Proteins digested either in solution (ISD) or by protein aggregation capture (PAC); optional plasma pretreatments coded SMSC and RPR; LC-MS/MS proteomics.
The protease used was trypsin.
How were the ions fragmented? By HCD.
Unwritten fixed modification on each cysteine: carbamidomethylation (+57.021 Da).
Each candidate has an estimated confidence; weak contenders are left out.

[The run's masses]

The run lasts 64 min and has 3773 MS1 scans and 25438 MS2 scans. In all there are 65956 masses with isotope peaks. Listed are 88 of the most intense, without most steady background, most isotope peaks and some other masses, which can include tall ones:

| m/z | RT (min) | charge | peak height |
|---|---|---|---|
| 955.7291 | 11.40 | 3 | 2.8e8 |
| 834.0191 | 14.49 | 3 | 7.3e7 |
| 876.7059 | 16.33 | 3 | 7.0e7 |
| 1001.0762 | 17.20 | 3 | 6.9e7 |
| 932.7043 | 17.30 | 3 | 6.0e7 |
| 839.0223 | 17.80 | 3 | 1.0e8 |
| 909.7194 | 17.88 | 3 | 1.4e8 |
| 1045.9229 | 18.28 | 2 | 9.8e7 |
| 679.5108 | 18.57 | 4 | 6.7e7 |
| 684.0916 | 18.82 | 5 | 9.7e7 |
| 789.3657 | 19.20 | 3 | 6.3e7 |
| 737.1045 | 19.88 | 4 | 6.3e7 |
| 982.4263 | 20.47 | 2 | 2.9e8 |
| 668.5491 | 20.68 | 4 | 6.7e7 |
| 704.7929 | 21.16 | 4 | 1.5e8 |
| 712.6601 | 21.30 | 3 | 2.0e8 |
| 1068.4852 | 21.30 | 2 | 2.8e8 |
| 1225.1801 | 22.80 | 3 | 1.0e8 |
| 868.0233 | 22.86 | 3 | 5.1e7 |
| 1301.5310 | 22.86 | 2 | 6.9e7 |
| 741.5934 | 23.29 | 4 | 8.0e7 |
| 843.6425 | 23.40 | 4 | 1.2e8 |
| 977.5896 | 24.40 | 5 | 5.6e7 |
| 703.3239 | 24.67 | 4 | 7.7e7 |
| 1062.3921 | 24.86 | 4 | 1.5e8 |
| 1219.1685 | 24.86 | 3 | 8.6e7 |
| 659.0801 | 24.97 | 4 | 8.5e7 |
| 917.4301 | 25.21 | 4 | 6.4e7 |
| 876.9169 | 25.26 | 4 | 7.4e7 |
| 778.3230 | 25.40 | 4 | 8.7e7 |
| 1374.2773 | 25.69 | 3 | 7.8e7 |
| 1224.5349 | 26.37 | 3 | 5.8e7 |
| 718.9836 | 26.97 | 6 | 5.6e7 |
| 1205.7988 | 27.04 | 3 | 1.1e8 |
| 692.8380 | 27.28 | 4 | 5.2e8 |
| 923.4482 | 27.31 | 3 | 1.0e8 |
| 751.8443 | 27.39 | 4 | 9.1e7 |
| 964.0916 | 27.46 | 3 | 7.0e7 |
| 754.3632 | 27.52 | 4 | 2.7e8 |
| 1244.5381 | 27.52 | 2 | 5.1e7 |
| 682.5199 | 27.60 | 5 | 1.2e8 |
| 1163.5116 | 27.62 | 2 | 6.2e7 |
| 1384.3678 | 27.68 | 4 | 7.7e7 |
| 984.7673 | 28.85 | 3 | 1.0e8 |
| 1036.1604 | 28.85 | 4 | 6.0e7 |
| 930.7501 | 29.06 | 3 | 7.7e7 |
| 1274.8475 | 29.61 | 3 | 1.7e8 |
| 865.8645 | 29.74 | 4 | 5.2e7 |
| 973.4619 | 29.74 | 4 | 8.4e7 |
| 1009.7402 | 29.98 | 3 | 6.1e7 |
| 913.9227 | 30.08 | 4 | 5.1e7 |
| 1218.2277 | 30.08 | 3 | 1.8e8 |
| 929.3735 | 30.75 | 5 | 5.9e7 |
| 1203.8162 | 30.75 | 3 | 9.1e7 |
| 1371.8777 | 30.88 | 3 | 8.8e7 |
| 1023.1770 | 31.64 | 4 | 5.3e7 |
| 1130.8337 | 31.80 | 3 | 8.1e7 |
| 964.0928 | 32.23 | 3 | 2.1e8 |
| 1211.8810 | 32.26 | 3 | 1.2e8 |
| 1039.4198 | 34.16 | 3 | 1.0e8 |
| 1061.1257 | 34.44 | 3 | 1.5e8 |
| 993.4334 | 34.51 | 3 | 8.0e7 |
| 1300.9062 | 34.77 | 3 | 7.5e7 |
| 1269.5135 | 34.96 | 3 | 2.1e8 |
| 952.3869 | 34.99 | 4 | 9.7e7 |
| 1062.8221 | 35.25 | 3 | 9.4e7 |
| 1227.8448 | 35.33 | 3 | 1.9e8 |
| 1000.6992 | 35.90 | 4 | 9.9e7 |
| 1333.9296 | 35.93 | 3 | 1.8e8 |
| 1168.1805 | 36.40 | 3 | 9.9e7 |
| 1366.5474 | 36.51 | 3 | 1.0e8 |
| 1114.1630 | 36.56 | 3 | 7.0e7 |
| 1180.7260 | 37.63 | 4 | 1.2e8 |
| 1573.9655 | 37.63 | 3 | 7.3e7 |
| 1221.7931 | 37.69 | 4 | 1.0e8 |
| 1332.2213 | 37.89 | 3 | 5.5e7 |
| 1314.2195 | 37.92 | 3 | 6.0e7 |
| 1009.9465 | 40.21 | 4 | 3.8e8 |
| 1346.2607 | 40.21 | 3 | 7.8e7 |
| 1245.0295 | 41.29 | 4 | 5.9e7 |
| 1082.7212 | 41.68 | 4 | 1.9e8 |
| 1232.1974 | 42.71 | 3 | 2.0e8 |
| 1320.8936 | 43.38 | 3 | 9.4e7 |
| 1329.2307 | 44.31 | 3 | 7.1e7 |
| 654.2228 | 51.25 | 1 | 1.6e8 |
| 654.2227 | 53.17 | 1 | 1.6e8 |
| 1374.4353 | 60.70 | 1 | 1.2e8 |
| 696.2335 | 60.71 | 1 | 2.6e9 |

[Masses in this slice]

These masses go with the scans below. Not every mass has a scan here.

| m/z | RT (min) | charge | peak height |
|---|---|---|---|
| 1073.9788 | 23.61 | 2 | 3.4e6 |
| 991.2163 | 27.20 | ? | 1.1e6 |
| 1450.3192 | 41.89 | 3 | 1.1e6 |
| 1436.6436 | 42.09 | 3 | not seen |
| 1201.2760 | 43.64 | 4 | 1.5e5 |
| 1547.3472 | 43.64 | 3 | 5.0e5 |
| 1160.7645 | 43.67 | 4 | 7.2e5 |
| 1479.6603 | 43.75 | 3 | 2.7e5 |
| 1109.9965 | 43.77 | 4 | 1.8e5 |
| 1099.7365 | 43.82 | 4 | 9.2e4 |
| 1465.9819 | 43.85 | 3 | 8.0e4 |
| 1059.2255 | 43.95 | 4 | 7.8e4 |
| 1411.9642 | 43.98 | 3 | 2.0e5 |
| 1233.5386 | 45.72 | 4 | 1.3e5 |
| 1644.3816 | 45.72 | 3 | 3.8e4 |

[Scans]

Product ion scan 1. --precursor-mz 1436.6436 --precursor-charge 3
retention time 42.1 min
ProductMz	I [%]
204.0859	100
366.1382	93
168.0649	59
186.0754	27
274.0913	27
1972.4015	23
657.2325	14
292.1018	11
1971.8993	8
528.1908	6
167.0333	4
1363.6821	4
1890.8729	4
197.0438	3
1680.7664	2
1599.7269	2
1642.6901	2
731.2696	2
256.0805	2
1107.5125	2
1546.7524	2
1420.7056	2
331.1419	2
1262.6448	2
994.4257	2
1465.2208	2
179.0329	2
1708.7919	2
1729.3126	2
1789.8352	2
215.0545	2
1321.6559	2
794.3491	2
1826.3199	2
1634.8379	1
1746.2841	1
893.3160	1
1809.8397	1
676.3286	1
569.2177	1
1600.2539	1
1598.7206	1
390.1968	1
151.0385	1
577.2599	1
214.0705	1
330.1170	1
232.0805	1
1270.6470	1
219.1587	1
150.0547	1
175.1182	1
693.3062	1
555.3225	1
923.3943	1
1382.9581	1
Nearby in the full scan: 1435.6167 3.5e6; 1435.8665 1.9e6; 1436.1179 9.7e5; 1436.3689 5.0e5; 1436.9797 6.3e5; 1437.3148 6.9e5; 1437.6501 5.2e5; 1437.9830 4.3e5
Candidates:
- ADDKFVNVTIVTILAETTSDNEK with an N-glycan of about 1785 Da, composition not settled [fairly high]
Peak labels: 168.0649 (HexNAc-2H2O oxonium); 186.0754 (HexNAc-H2O oxonium); 204.0859 (HexNAc oxonium); 366.1382 (HexHexNAc oxonium); 390.1968 (y3); 528.1908 (Hex2HexNAc oxonium); 577.2599 (b5); 676.3286 (b6); 693.3062 (y6); 794.3491 (y7); 923.3943 (y8); 994.4257 (y9); 1107.5125 (y10); 1321.6559 (y12); 1363.6821 (Y1++); 1420.7056 (y13); 1465.2208 (Y2++); 1634.8379 (y15)

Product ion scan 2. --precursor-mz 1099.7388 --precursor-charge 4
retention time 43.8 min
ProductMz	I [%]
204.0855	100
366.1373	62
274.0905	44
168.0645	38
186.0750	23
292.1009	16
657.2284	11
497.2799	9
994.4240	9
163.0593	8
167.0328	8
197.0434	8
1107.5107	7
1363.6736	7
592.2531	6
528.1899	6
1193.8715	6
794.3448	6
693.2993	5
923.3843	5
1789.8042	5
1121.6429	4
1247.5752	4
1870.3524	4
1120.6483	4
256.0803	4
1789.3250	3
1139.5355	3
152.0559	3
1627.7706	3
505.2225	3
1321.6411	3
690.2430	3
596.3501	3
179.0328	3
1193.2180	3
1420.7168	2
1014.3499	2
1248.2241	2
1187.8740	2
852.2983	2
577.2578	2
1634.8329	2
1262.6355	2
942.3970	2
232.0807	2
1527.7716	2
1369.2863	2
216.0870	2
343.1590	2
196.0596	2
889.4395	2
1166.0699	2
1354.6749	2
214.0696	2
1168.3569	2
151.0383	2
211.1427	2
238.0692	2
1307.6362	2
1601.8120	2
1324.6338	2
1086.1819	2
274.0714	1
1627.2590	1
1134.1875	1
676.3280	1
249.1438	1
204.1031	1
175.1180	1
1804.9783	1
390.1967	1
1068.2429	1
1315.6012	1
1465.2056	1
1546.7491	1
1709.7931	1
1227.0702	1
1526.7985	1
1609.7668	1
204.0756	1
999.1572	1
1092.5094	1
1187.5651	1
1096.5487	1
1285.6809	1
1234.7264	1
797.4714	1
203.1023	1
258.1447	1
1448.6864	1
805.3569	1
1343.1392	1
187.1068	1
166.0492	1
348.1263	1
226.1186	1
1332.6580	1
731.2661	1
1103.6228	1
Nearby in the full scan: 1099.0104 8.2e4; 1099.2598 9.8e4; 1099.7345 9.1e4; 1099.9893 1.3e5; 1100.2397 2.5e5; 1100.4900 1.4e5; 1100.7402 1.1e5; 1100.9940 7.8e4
Candidates:
- ADDKFVN(+1872.65)VTIVTILAETTSDNEK [fairly high]
Peak labels: 168.0645 (HexNAc-2H2O oxonium); 186.0750 (HexNAc-H2O oxonium); 203.1023 (internal-TT); 204.0855 (HexNAc oxonium); 258.1447 (y2-H2O); 274.0905 (NeuAc-H2O oxonium); 292.1009 (NeuAc oxonium); 366.1373 (HexHexNAc oxonium); 390.1967 (y3); 505.2225 (y4); 528.1899 (Hex2HexNAc oxonium); 577.2578 (b5); 592.2531 (y5); 657.2284 (HexHexNAcNeuAc oxonium); 676.3280 (b6); 693.2993 (y6); 794.3448 (y7); 889.4395 (b8); 923.3843 (y8); 994.4240 (y9); 1107.5107 (y10); 1285.6809 (b12-H2O); 1321.6411 (y12); 1363.6736 (Y1++); 1420.7168 (y13); 1465.2056 (Y2++); 1627.2590 (Y4++); 1627.7706 (Y4++ iso1); 1634.8329 (y15)

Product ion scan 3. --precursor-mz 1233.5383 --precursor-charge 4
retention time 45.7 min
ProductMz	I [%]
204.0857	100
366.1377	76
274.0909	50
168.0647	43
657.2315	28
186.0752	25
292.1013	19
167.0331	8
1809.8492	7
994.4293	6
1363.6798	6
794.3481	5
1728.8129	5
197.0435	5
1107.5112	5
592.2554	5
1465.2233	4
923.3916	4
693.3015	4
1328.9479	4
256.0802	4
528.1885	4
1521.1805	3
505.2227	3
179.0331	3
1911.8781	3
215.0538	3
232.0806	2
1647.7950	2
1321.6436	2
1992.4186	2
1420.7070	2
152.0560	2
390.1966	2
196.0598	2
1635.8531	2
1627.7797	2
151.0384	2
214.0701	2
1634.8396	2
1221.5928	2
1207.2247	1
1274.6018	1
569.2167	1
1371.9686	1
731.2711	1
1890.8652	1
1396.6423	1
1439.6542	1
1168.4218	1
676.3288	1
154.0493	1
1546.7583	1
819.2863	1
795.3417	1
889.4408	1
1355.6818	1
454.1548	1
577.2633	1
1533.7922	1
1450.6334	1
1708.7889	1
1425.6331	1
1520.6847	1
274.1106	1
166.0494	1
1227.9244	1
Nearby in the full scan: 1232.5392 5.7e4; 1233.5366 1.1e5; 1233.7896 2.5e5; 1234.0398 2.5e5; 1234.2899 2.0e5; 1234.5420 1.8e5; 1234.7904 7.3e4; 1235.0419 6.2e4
Candidates:
- ADDKFVN(+2407.85)VTIVTILAETTSDNEK [fairly high]
Peak labels: 168.0647 (HexNAc-2H2O oxonium); 186.0752 (HexNAc-H2O oxonium); 204.0857 (HexNAc oxonium); 274.0909 (NeuAc-H2O oxonium); 292.1013 (NeuAc oxonium); 366.1377 (HexHexNAc oxonium); 390.1966 (y3); 505.2227 (y4); 528.1885 (Hex2HexNAc oxonium); 577.2633 (b5); 592.2554 (y5); 657.2315 (HexHexNAcNeuAc oxonium); 676.3288 (b6); 693.3015 (y6); 794.3481 (y7); 889.4408 (b8); 923.3916 (y8); 994.4293 (y9); 1107.5112 (y10); 1321.6436 (y12); 1363.6798 (Y1++); 1420.7070 (y13); 1465.2233 (Y2++); 1533.7922 (y14); 1634.8396 (y15); 1635.8531 (y15 iso1)

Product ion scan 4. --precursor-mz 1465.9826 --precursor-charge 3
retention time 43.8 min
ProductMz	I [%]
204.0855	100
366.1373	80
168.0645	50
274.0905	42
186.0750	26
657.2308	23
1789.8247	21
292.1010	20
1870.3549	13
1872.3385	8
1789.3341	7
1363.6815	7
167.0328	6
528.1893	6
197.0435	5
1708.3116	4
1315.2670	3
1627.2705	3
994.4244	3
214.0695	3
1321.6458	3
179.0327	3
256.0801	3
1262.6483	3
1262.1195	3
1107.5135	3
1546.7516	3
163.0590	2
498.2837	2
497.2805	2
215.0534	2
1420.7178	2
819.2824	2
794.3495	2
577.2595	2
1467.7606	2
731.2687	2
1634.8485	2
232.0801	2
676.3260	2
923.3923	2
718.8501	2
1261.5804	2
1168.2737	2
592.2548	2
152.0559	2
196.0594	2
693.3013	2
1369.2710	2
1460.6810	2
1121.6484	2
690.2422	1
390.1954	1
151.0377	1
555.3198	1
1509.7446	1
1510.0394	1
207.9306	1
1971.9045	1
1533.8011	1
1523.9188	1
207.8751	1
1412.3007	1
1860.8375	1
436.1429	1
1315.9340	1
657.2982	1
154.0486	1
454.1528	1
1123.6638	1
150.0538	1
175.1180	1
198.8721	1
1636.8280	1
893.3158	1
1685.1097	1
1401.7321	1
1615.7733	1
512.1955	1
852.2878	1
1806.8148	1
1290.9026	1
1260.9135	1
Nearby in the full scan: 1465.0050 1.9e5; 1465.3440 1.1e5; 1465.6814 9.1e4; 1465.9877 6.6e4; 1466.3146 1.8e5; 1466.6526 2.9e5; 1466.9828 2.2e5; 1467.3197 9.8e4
Candidates:
- ADDKFVNVTIVTILAETTSDNEK with an N-glycan of about 1873 Da, composition not settled [fairly high]
Peak labels: 168.0645 (HexNAc-2H2O oxonium); 186.0750 (HexNAc-H2O oxonium); 204.0855 (HexNAc oxonium); 274.0905 (NeuAc-H2O oxonium); 292.1010 (NeuAc oxonium); 366.1373 (HexHexNAc oxonium); 390.1954 (y3); 528.1893 (Hex2HexNAc oxonium); 577.2595 (b5); 592.2548 (y5); 657.2308 (HexHexNAcNeuAc oxonium); 676.3260 (b6); 693.3013 (y6); 794.3495 (y7); 923.3923 (y8); 994.4244 (y9); 1107.5135 (y10); 1321.6458 (y12); 1363.6815 (Y1++); 1420.7178 (y13); 1533.8011 (y14); 1627.2705 (Y4++); 1634.8485 (y15); 1708.3116 (Y5++)

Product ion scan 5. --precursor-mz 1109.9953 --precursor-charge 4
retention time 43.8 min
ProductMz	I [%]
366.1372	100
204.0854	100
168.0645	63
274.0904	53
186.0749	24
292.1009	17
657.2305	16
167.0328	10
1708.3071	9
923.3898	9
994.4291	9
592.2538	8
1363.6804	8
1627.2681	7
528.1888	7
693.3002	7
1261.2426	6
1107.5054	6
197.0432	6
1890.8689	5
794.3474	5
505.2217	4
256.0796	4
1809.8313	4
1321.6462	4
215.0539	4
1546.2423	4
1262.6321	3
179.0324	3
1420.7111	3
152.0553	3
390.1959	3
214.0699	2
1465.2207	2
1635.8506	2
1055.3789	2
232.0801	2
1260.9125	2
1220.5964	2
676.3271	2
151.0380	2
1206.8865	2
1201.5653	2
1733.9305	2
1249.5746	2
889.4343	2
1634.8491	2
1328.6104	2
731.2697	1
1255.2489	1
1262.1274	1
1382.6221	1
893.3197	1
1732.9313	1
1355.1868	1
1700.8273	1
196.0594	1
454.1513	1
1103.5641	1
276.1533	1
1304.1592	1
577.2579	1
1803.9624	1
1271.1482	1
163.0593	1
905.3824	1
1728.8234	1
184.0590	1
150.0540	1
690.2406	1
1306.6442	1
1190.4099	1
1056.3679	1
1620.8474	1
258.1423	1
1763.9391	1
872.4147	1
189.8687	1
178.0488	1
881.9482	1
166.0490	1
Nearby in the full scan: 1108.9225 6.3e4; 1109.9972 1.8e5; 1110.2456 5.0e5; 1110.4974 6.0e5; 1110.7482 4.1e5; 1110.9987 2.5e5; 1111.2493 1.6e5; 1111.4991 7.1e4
Candidates:
- ADDKFVN(+1913.68)VTIVTILAETTSDNEK [fairly high]
Peak labels: 168.0645 (HexNAc-2H2O oxonium); 186.0749 (HexNAc-H2O oxonium); 204.0854 (HexNAc oxonium); 258.1423 (y2-H2O); 274.0904 (NeuAc-H2O oxonium); 276.1533 (y2); 292.1009 (NeuAc oxonium); 366.1372 (HexHexNAc oxonium); 390.1959 (y3); 505.2217 (y4); 528.1888 (Hex2HexNAc oxonium); 577.2579 (b5); 592.2538 (y5); 657.2305 (HexHexNAcNeuAc oxonium); 676.3271 (b6); 693.3002 (y6); 794.3474 (y7); 872.4147 (b8-NH3); 889.4343 (b8); 905.3824 (y8-H2O); 923.3898 (y8); 994.4291 (y9); 1103.5641 (b10); 1107.5054 (y10); 1220.5964 (y11); 1262.1274 (Y0++); 1262.6321 (Y0++ iso1); 1321.6462 (y12); 1363.6804 (Y1++); 1420.7111 (y13); 1465.2207 (Y2++); 1546.2423 (Y3++); 1627.2681 (Y4++); 1634.8491 (y15); 1635.8506 (y15 iso1); 1708.3071 (Y5++)

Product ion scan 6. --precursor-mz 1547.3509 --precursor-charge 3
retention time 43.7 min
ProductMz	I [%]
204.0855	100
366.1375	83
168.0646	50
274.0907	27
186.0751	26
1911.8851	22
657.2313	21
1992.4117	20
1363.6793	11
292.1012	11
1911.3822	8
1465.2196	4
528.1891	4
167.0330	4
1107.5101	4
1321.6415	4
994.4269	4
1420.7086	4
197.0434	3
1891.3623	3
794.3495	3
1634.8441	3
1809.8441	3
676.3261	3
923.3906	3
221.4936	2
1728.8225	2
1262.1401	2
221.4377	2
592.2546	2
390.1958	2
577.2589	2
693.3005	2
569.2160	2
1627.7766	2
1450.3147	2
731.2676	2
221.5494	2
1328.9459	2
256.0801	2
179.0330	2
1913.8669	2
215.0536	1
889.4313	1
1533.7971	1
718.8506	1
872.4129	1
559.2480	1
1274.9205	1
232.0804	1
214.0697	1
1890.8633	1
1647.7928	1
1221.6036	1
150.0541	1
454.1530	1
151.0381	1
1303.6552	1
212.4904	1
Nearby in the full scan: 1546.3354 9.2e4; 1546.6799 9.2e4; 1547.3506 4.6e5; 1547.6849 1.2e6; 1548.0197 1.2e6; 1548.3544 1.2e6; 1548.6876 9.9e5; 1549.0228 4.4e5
Candidates:
- ADDKFVN(+2116.76)VTIVTILAETTSDNEK [fairly high]
Peak labels: 168.0646 (HexNAc-2H2O oxonium); 186.0751 (HexNAc-H2O oxonium); 204.0855 (HexNAc oxonium); 274.0907 (NeuAc-H2O oxonium); 292.1012 (NeuAc oxonium); 366.1375 (HexHexNAc oxonium); 390.1958 (y3); 528.1891 (Hex2HexNAc oxonium); 559.2480 (b5-H2O); 577.2589 (b5); 592.2546 (y5); 657.2313 (HexHexNAcNeuAc oxonium); 676.3261 (b6); 693.3005 (y6); 794.3495 (y7); 872.4129 (b8-NH3); 889.4313 (b8); 923.3906 (y8); 994.4269 (y9); 1107.5101 (y10); 1262.1401 (Y0++); 1321.6415 (y12); 1363.6793 (Y1++); 1420.7086 (y13); 1465.2196 (Y2++); 1533.7971 (y14); 1634.8441 (y15)

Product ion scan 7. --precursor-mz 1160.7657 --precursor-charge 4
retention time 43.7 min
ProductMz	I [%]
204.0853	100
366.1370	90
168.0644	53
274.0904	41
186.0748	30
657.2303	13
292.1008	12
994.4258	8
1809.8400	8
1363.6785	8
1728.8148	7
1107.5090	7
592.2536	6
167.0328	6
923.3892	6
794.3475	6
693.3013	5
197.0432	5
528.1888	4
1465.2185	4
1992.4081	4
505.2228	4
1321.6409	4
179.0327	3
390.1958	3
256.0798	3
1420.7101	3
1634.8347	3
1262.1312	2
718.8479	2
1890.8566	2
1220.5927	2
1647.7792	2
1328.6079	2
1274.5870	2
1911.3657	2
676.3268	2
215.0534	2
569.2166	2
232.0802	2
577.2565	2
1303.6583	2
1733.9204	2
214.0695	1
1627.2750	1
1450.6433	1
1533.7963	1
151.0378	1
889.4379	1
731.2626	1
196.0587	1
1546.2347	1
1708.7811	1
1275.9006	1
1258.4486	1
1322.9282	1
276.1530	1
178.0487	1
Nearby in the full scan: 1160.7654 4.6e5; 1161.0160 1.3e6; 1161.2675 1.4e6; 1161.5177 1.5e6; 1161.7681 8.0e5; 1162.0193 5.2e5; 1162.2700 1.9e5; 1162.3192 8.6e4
Candidates:
- ADDKFVN(+2116.76)VTIVTILAETTSDNEK [fairly high]
Peak labels: 168.0644 (HexNAc-2H2O oxonium); 186.0748 (HexNAc-H2O oxonium); 204.0853 (HexNAc oxonium); 274.0904 (NeuAc-H2O oxonium); 276.1530 (y2); 292.1008 (NeuAc oxonium); 366.1370 (HexHexNAc oxonium); 390.1958 (y3); 505.2228 (y4); 528.1888 (Hex2HexNAc oxonium); 577.2565 (b5); 592.2536 (y5); 657.2303 (HexHexNAcNeuAc oxonium); 676.3268 (b6); 693.3013 (y6); 794.3475 (y7); 889.4379 (b8); 923.3892 (y8); 994.4258 (y9); 1107.5090 (y10); 1220.5927 (y11); 1262.1312 (Y0++); 1321.6409 (y12); 1363.6785 (Y1++); 1420.7101 (y13); 1465.2185 (Y2++); 1533.7963 (y14); 1546.2347 (Y3++); 1627.2750 (Y4++); 1634.8347 (y15); 1733.9204 (y16)

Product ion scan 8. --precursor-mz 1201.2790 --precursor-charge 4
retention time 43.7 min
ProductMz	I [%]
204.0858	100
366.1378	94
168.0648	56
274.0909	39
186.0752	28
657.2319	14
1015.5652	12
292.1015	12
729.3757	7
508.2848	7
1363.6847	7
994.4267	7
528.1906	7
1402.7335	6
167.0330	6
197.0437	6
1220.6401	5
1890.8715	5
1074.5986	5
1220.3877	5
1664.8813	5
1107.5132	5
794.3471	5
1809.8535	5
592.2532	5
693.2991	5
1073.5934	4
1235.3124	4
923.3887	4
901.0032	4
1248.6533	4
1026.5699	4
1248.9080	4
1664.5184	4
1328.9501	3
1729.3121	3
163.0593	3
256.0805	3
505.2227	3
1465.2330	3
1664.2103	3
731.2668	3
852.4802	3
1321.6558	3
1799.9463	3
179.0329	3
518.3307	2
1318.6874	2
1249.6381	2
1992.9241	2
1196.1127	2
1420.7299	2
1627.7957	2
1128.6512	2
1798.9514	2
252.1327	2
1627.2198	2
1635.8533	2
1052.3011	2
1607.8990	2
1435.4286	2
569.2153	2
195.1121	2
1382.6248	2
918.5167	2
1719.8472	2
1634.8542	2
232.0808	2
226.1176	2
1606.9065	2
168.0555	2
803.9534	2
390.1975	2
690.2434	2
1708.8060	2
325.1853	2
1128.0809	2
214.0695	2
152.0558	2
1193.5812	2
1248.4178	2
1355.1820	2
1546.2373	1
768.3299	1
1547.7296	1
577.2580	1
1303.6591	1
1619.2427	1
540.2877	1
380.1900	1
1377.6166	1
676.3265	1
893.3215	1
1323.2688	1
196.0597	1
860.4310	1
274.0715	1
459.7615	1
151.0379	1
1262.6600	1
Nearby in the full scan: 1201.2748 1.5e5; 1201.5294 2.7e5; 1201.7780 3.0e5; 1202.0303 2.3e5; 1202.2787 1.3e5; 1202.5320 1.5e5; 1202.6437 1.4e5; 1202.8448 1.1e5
Candidates:
- ADDKFVN(+2278.81)VTIVTILAETTSDNEK [fairly high]
Peak labels: 168.0648 (HexNAc-2H2O oxonium); 186.0752 (HexNAc-H2O oxonium); 204.0858 (HexNAc oxonium); 274.0909 (NeuAc-H2O oxonium); 292.1015 (NeuAc oxonium); 366.1378 (HexHexNAc oxonium); 390.1975 (y3); 505.2227 (y4); 528.1906 (Hex2HexNAc oxonium); 577.2580 (b5); 592.2532 (y5); 657.2319 (HexHexNAcNeuAc oxonium); 676.3265 (b6); 693.2991 (y6); 794.3471 (y7); 923.3887 (y8); 994.4267 (y9); 1107.5132 (y10); 1321.6558 (y12); 1363.6847 (Y1++); 1465.2330 (Y2++); 1546.2373 (Y3++); 1634.8542 (y15); 1635.8533 (y15 iso1)

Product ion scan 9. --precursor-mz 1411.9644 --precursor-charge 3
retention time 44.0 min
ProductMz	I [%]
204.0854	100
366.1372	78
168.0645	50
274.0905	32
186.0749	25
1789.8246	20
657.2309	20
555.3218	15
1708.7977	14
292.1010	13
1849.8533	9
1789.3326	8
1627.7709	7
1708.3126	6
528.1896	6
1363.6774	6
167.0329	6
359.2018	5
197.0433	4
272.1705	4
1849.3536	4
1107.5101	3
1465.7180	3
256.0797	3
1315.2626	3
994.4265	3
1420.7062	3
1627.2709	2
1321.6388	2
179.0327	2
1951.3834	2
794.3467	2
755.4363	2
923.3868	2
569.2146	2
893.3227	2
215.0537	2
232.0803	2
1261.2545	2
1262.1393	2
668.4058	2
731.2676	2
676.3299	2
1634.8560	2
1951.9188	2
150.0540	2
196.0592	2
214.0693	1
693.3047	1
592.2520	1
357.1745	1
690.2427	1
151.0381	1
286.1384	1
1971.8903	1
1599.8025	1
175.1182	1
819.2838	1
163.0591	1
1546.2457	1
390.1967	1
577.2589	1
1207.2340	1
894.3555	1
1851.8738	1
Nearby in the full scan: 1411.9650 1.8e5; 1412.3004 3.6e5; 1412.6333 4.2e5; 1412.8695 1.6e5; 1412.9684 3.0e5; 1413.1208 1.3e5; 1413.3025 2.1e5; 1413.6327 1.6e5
Candidates:
- ADDKFVN(+1710.60)VTIVTILAETTSDNEK [fairly high]
Peak labels: 168.0645 (HexNAc-2H2O oxonium); 186.0749 (HexNAc-H2O oxonium); 204.0854 (HexNAc oxonium); 274.0905 (NeuAc-H2O oxonium); 292.1010 (NeuAc oxonium); 366.1372 (HexHexNAc oxonium); 390.1967 (y3); 528.1896 (Hex2HexNAc oxonium); 577.2589 (b5); 592.2520 (y5); 657.2309 (HexHexNAcNeuAc oxonium); 676.3299 (b6); 693.3047 (y6); 794.3467 (y7); 923.3868 (y8); 994.4265 (y9); 1107.5101 (y10); 1262.1393 (Y0++); 1321.6388 (y12); 1363.6774 (Y1++); 1420.7062 (y13); 1546.2457 (Y3++); 1627.2709 (Y4++); 1627.7709 (Y4++ iso1); 1634.8560 (y15)

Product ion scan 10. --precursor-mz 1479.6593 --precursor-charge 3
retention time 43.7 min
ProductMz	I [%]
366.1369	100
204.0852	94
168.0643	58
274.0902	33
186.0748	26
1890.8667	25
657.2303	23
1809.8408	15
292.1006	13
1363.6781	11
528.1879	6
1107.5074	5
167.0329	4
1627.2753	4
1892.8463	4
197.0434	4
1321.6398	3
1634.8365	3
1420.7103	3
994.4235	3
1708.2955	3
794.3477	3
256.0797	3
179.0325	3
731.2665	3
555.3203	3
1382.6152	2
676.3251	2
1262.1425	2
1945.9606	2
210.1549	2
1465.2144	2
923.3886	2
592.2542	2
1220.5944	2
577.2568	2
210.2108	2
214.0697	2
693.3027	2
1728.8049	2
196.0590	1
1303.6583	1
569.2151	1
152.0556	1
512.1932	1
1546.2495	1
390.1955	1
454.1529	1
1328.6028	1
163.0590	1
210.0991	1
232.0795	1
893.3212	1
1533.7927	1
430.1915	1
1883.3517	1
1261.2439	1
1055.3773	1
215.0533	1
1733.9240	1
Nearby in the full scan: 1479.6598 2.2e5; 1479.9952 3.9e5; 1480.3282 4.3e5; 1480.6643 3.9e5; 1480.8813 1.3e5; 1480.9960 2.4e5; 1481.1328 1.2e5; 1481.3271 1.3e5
Candidates:
- ADDKFVNVTIVTILAETTSDNEK plus an N-glycan near 1914 Da; its composition is open [fairly high]
Peak labels: 168.0643 (HexNAc-2H2O oxonium); 186.0748 (HexNAc-H2O oxonium); 204.0852 (HexNAc oxonium); 274.0902 (NeuAc-H2O oxonium); 292.1006 (NeuAc oxonium); 366.1369 (HexHexNAc oxonium); 390.1955 (y3); 430.1915 (b4); 528.1879 (Hex2HexNAc oxonium); 577.2568 (b5); 592.2542 (y5); 657.2303 (HexHexNAcNeuAc oxonium); 676.3251 (b6); 693.3027 (y6); 794.3477 (y7); 923.3886 (y8); 994.4235 (y9); 1107.5074 (y10); 1220.5944 (y11); 1262.1425 (Y0++); 1321.6398 (y12); 1363.6781 (Y1++); 1420.7103 (y13); 1465.2144 (Y2++); 1533.7927 (y14); 1546.2495 (Y3++); 1627.2753 (Y4++); 1634.8365 (y15); 1708.2955 (Y5++)

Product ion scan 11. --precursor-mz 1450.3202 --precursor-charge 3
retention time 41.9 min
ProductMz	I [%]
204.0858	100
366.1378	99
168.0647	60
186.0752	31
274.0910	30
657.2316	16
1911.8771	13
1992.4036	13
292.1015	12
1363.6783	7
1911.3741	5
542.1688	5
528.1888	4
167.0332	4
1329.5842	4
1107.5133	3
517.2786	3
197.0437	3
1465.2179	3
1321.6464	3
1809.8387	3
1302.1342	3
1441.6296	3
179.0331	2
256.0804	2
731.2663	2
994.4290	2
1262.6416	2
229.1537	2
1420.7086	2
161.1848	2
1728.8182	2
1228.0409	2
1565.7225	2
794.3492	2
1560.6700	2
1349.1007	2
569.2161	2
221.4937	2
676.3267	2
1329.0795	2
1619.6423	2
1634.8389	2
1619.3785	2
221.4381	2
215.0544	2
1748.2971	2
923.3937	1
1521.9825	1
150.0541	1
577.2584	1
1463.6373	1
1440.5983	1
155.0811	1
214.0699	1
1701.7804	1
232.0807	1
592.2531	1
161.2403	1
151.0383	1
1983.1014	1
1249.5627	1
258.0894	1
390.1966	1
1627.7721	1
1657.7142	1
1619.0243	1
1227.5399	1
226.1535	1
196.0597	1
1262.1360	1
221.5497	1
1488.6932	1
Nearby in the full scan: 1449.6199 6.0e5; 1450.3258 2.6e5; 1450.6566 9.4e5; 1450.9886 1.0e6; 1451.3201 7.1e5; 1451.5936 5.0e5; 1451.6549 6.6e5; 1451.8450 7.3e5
Candidates:
- ADDKFVNVTIVTILAETTSDNEK with an N-glycan of about 1826 Da, composition not settled [fairly high]
Peak labels: 168.0647 (HexNAc-2H2O oxonium); 186.0752 (HexNAc-H2O oxonium); 204.0858 (HexNAc oxonium); 366.1378 (HexHexNAc oxonium); 390.1966 (y3); 528.1888 (Hex2HexNAc oxonium); 577.2584 (b5); 592.2531 (y5); 676.3267 (b6); 794.3492 (y7); 923.3937 (y8); 994.4290 (y9); 1107.5133 (y10); 1262.1360 (Y0++); 1262.6416 (Y0++ iso1); 1321.6464 (y12); 1363.6783 (Y1++); 1420.7086 (y13); 1465.2179 (Y2++); 1634.8389 (y15)

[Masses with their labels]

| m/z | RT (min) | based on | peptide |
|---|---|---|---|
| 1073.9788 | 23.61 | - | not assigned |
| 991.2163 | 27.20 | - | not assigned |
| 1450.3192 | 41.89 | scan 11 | ADDKFVNVTIVTILAETTSDNEK carrying about 1826 Da of N-glycan of unsettled composition |
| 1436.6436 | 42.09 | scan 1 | ADDKFVNVTIVTILAETTSDNEK with an N-glycan of about 1785 Da, composition not settled |
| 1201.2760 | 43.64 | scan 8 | ADDKFVN(+2278.81)VTIVTILAETTSDNEK |
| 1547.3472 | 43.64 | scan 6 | ADDKFVN(+2116.76)VTIVTILAETTSDNEK |
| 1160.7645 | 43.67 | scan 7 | ADDKFVN(+2116.76)VTIVTILAETTSDNEK |
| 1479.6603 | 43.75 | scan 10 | ADDKFVNVTIVTILAETTSDNEK plus an N-glycan near 1914 Da; its composition is open |
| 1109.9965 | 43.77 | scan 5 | ADDKFVN(+1913.68)VTIVTILAETTSDNEK |
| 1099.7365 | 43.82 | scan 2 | ADDKFVN(+1872.65)VTIVTILAETTSDNEK |
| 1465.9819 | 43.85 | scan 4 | ADDKFVNVTIVTILAETTSDNEK carrying about 1873 Da of N-glycan of unsettled composition |
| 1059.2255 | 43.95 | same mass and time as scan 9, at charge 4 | ADDKFVN(+1710.60)VTIVTILAETTSDNEK |
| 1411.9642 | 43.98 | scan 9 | ADDKFVN(+1710.60)VTIVTILAETTSDNEK |
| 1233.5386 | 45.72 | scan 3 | ADDKFVN(+2407.85)VTIVTILAETTSDNEK |
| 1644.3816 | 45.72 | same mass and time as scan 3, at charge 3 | ADDKFVN(+2407.85)VTIVTILAETTSDNEK |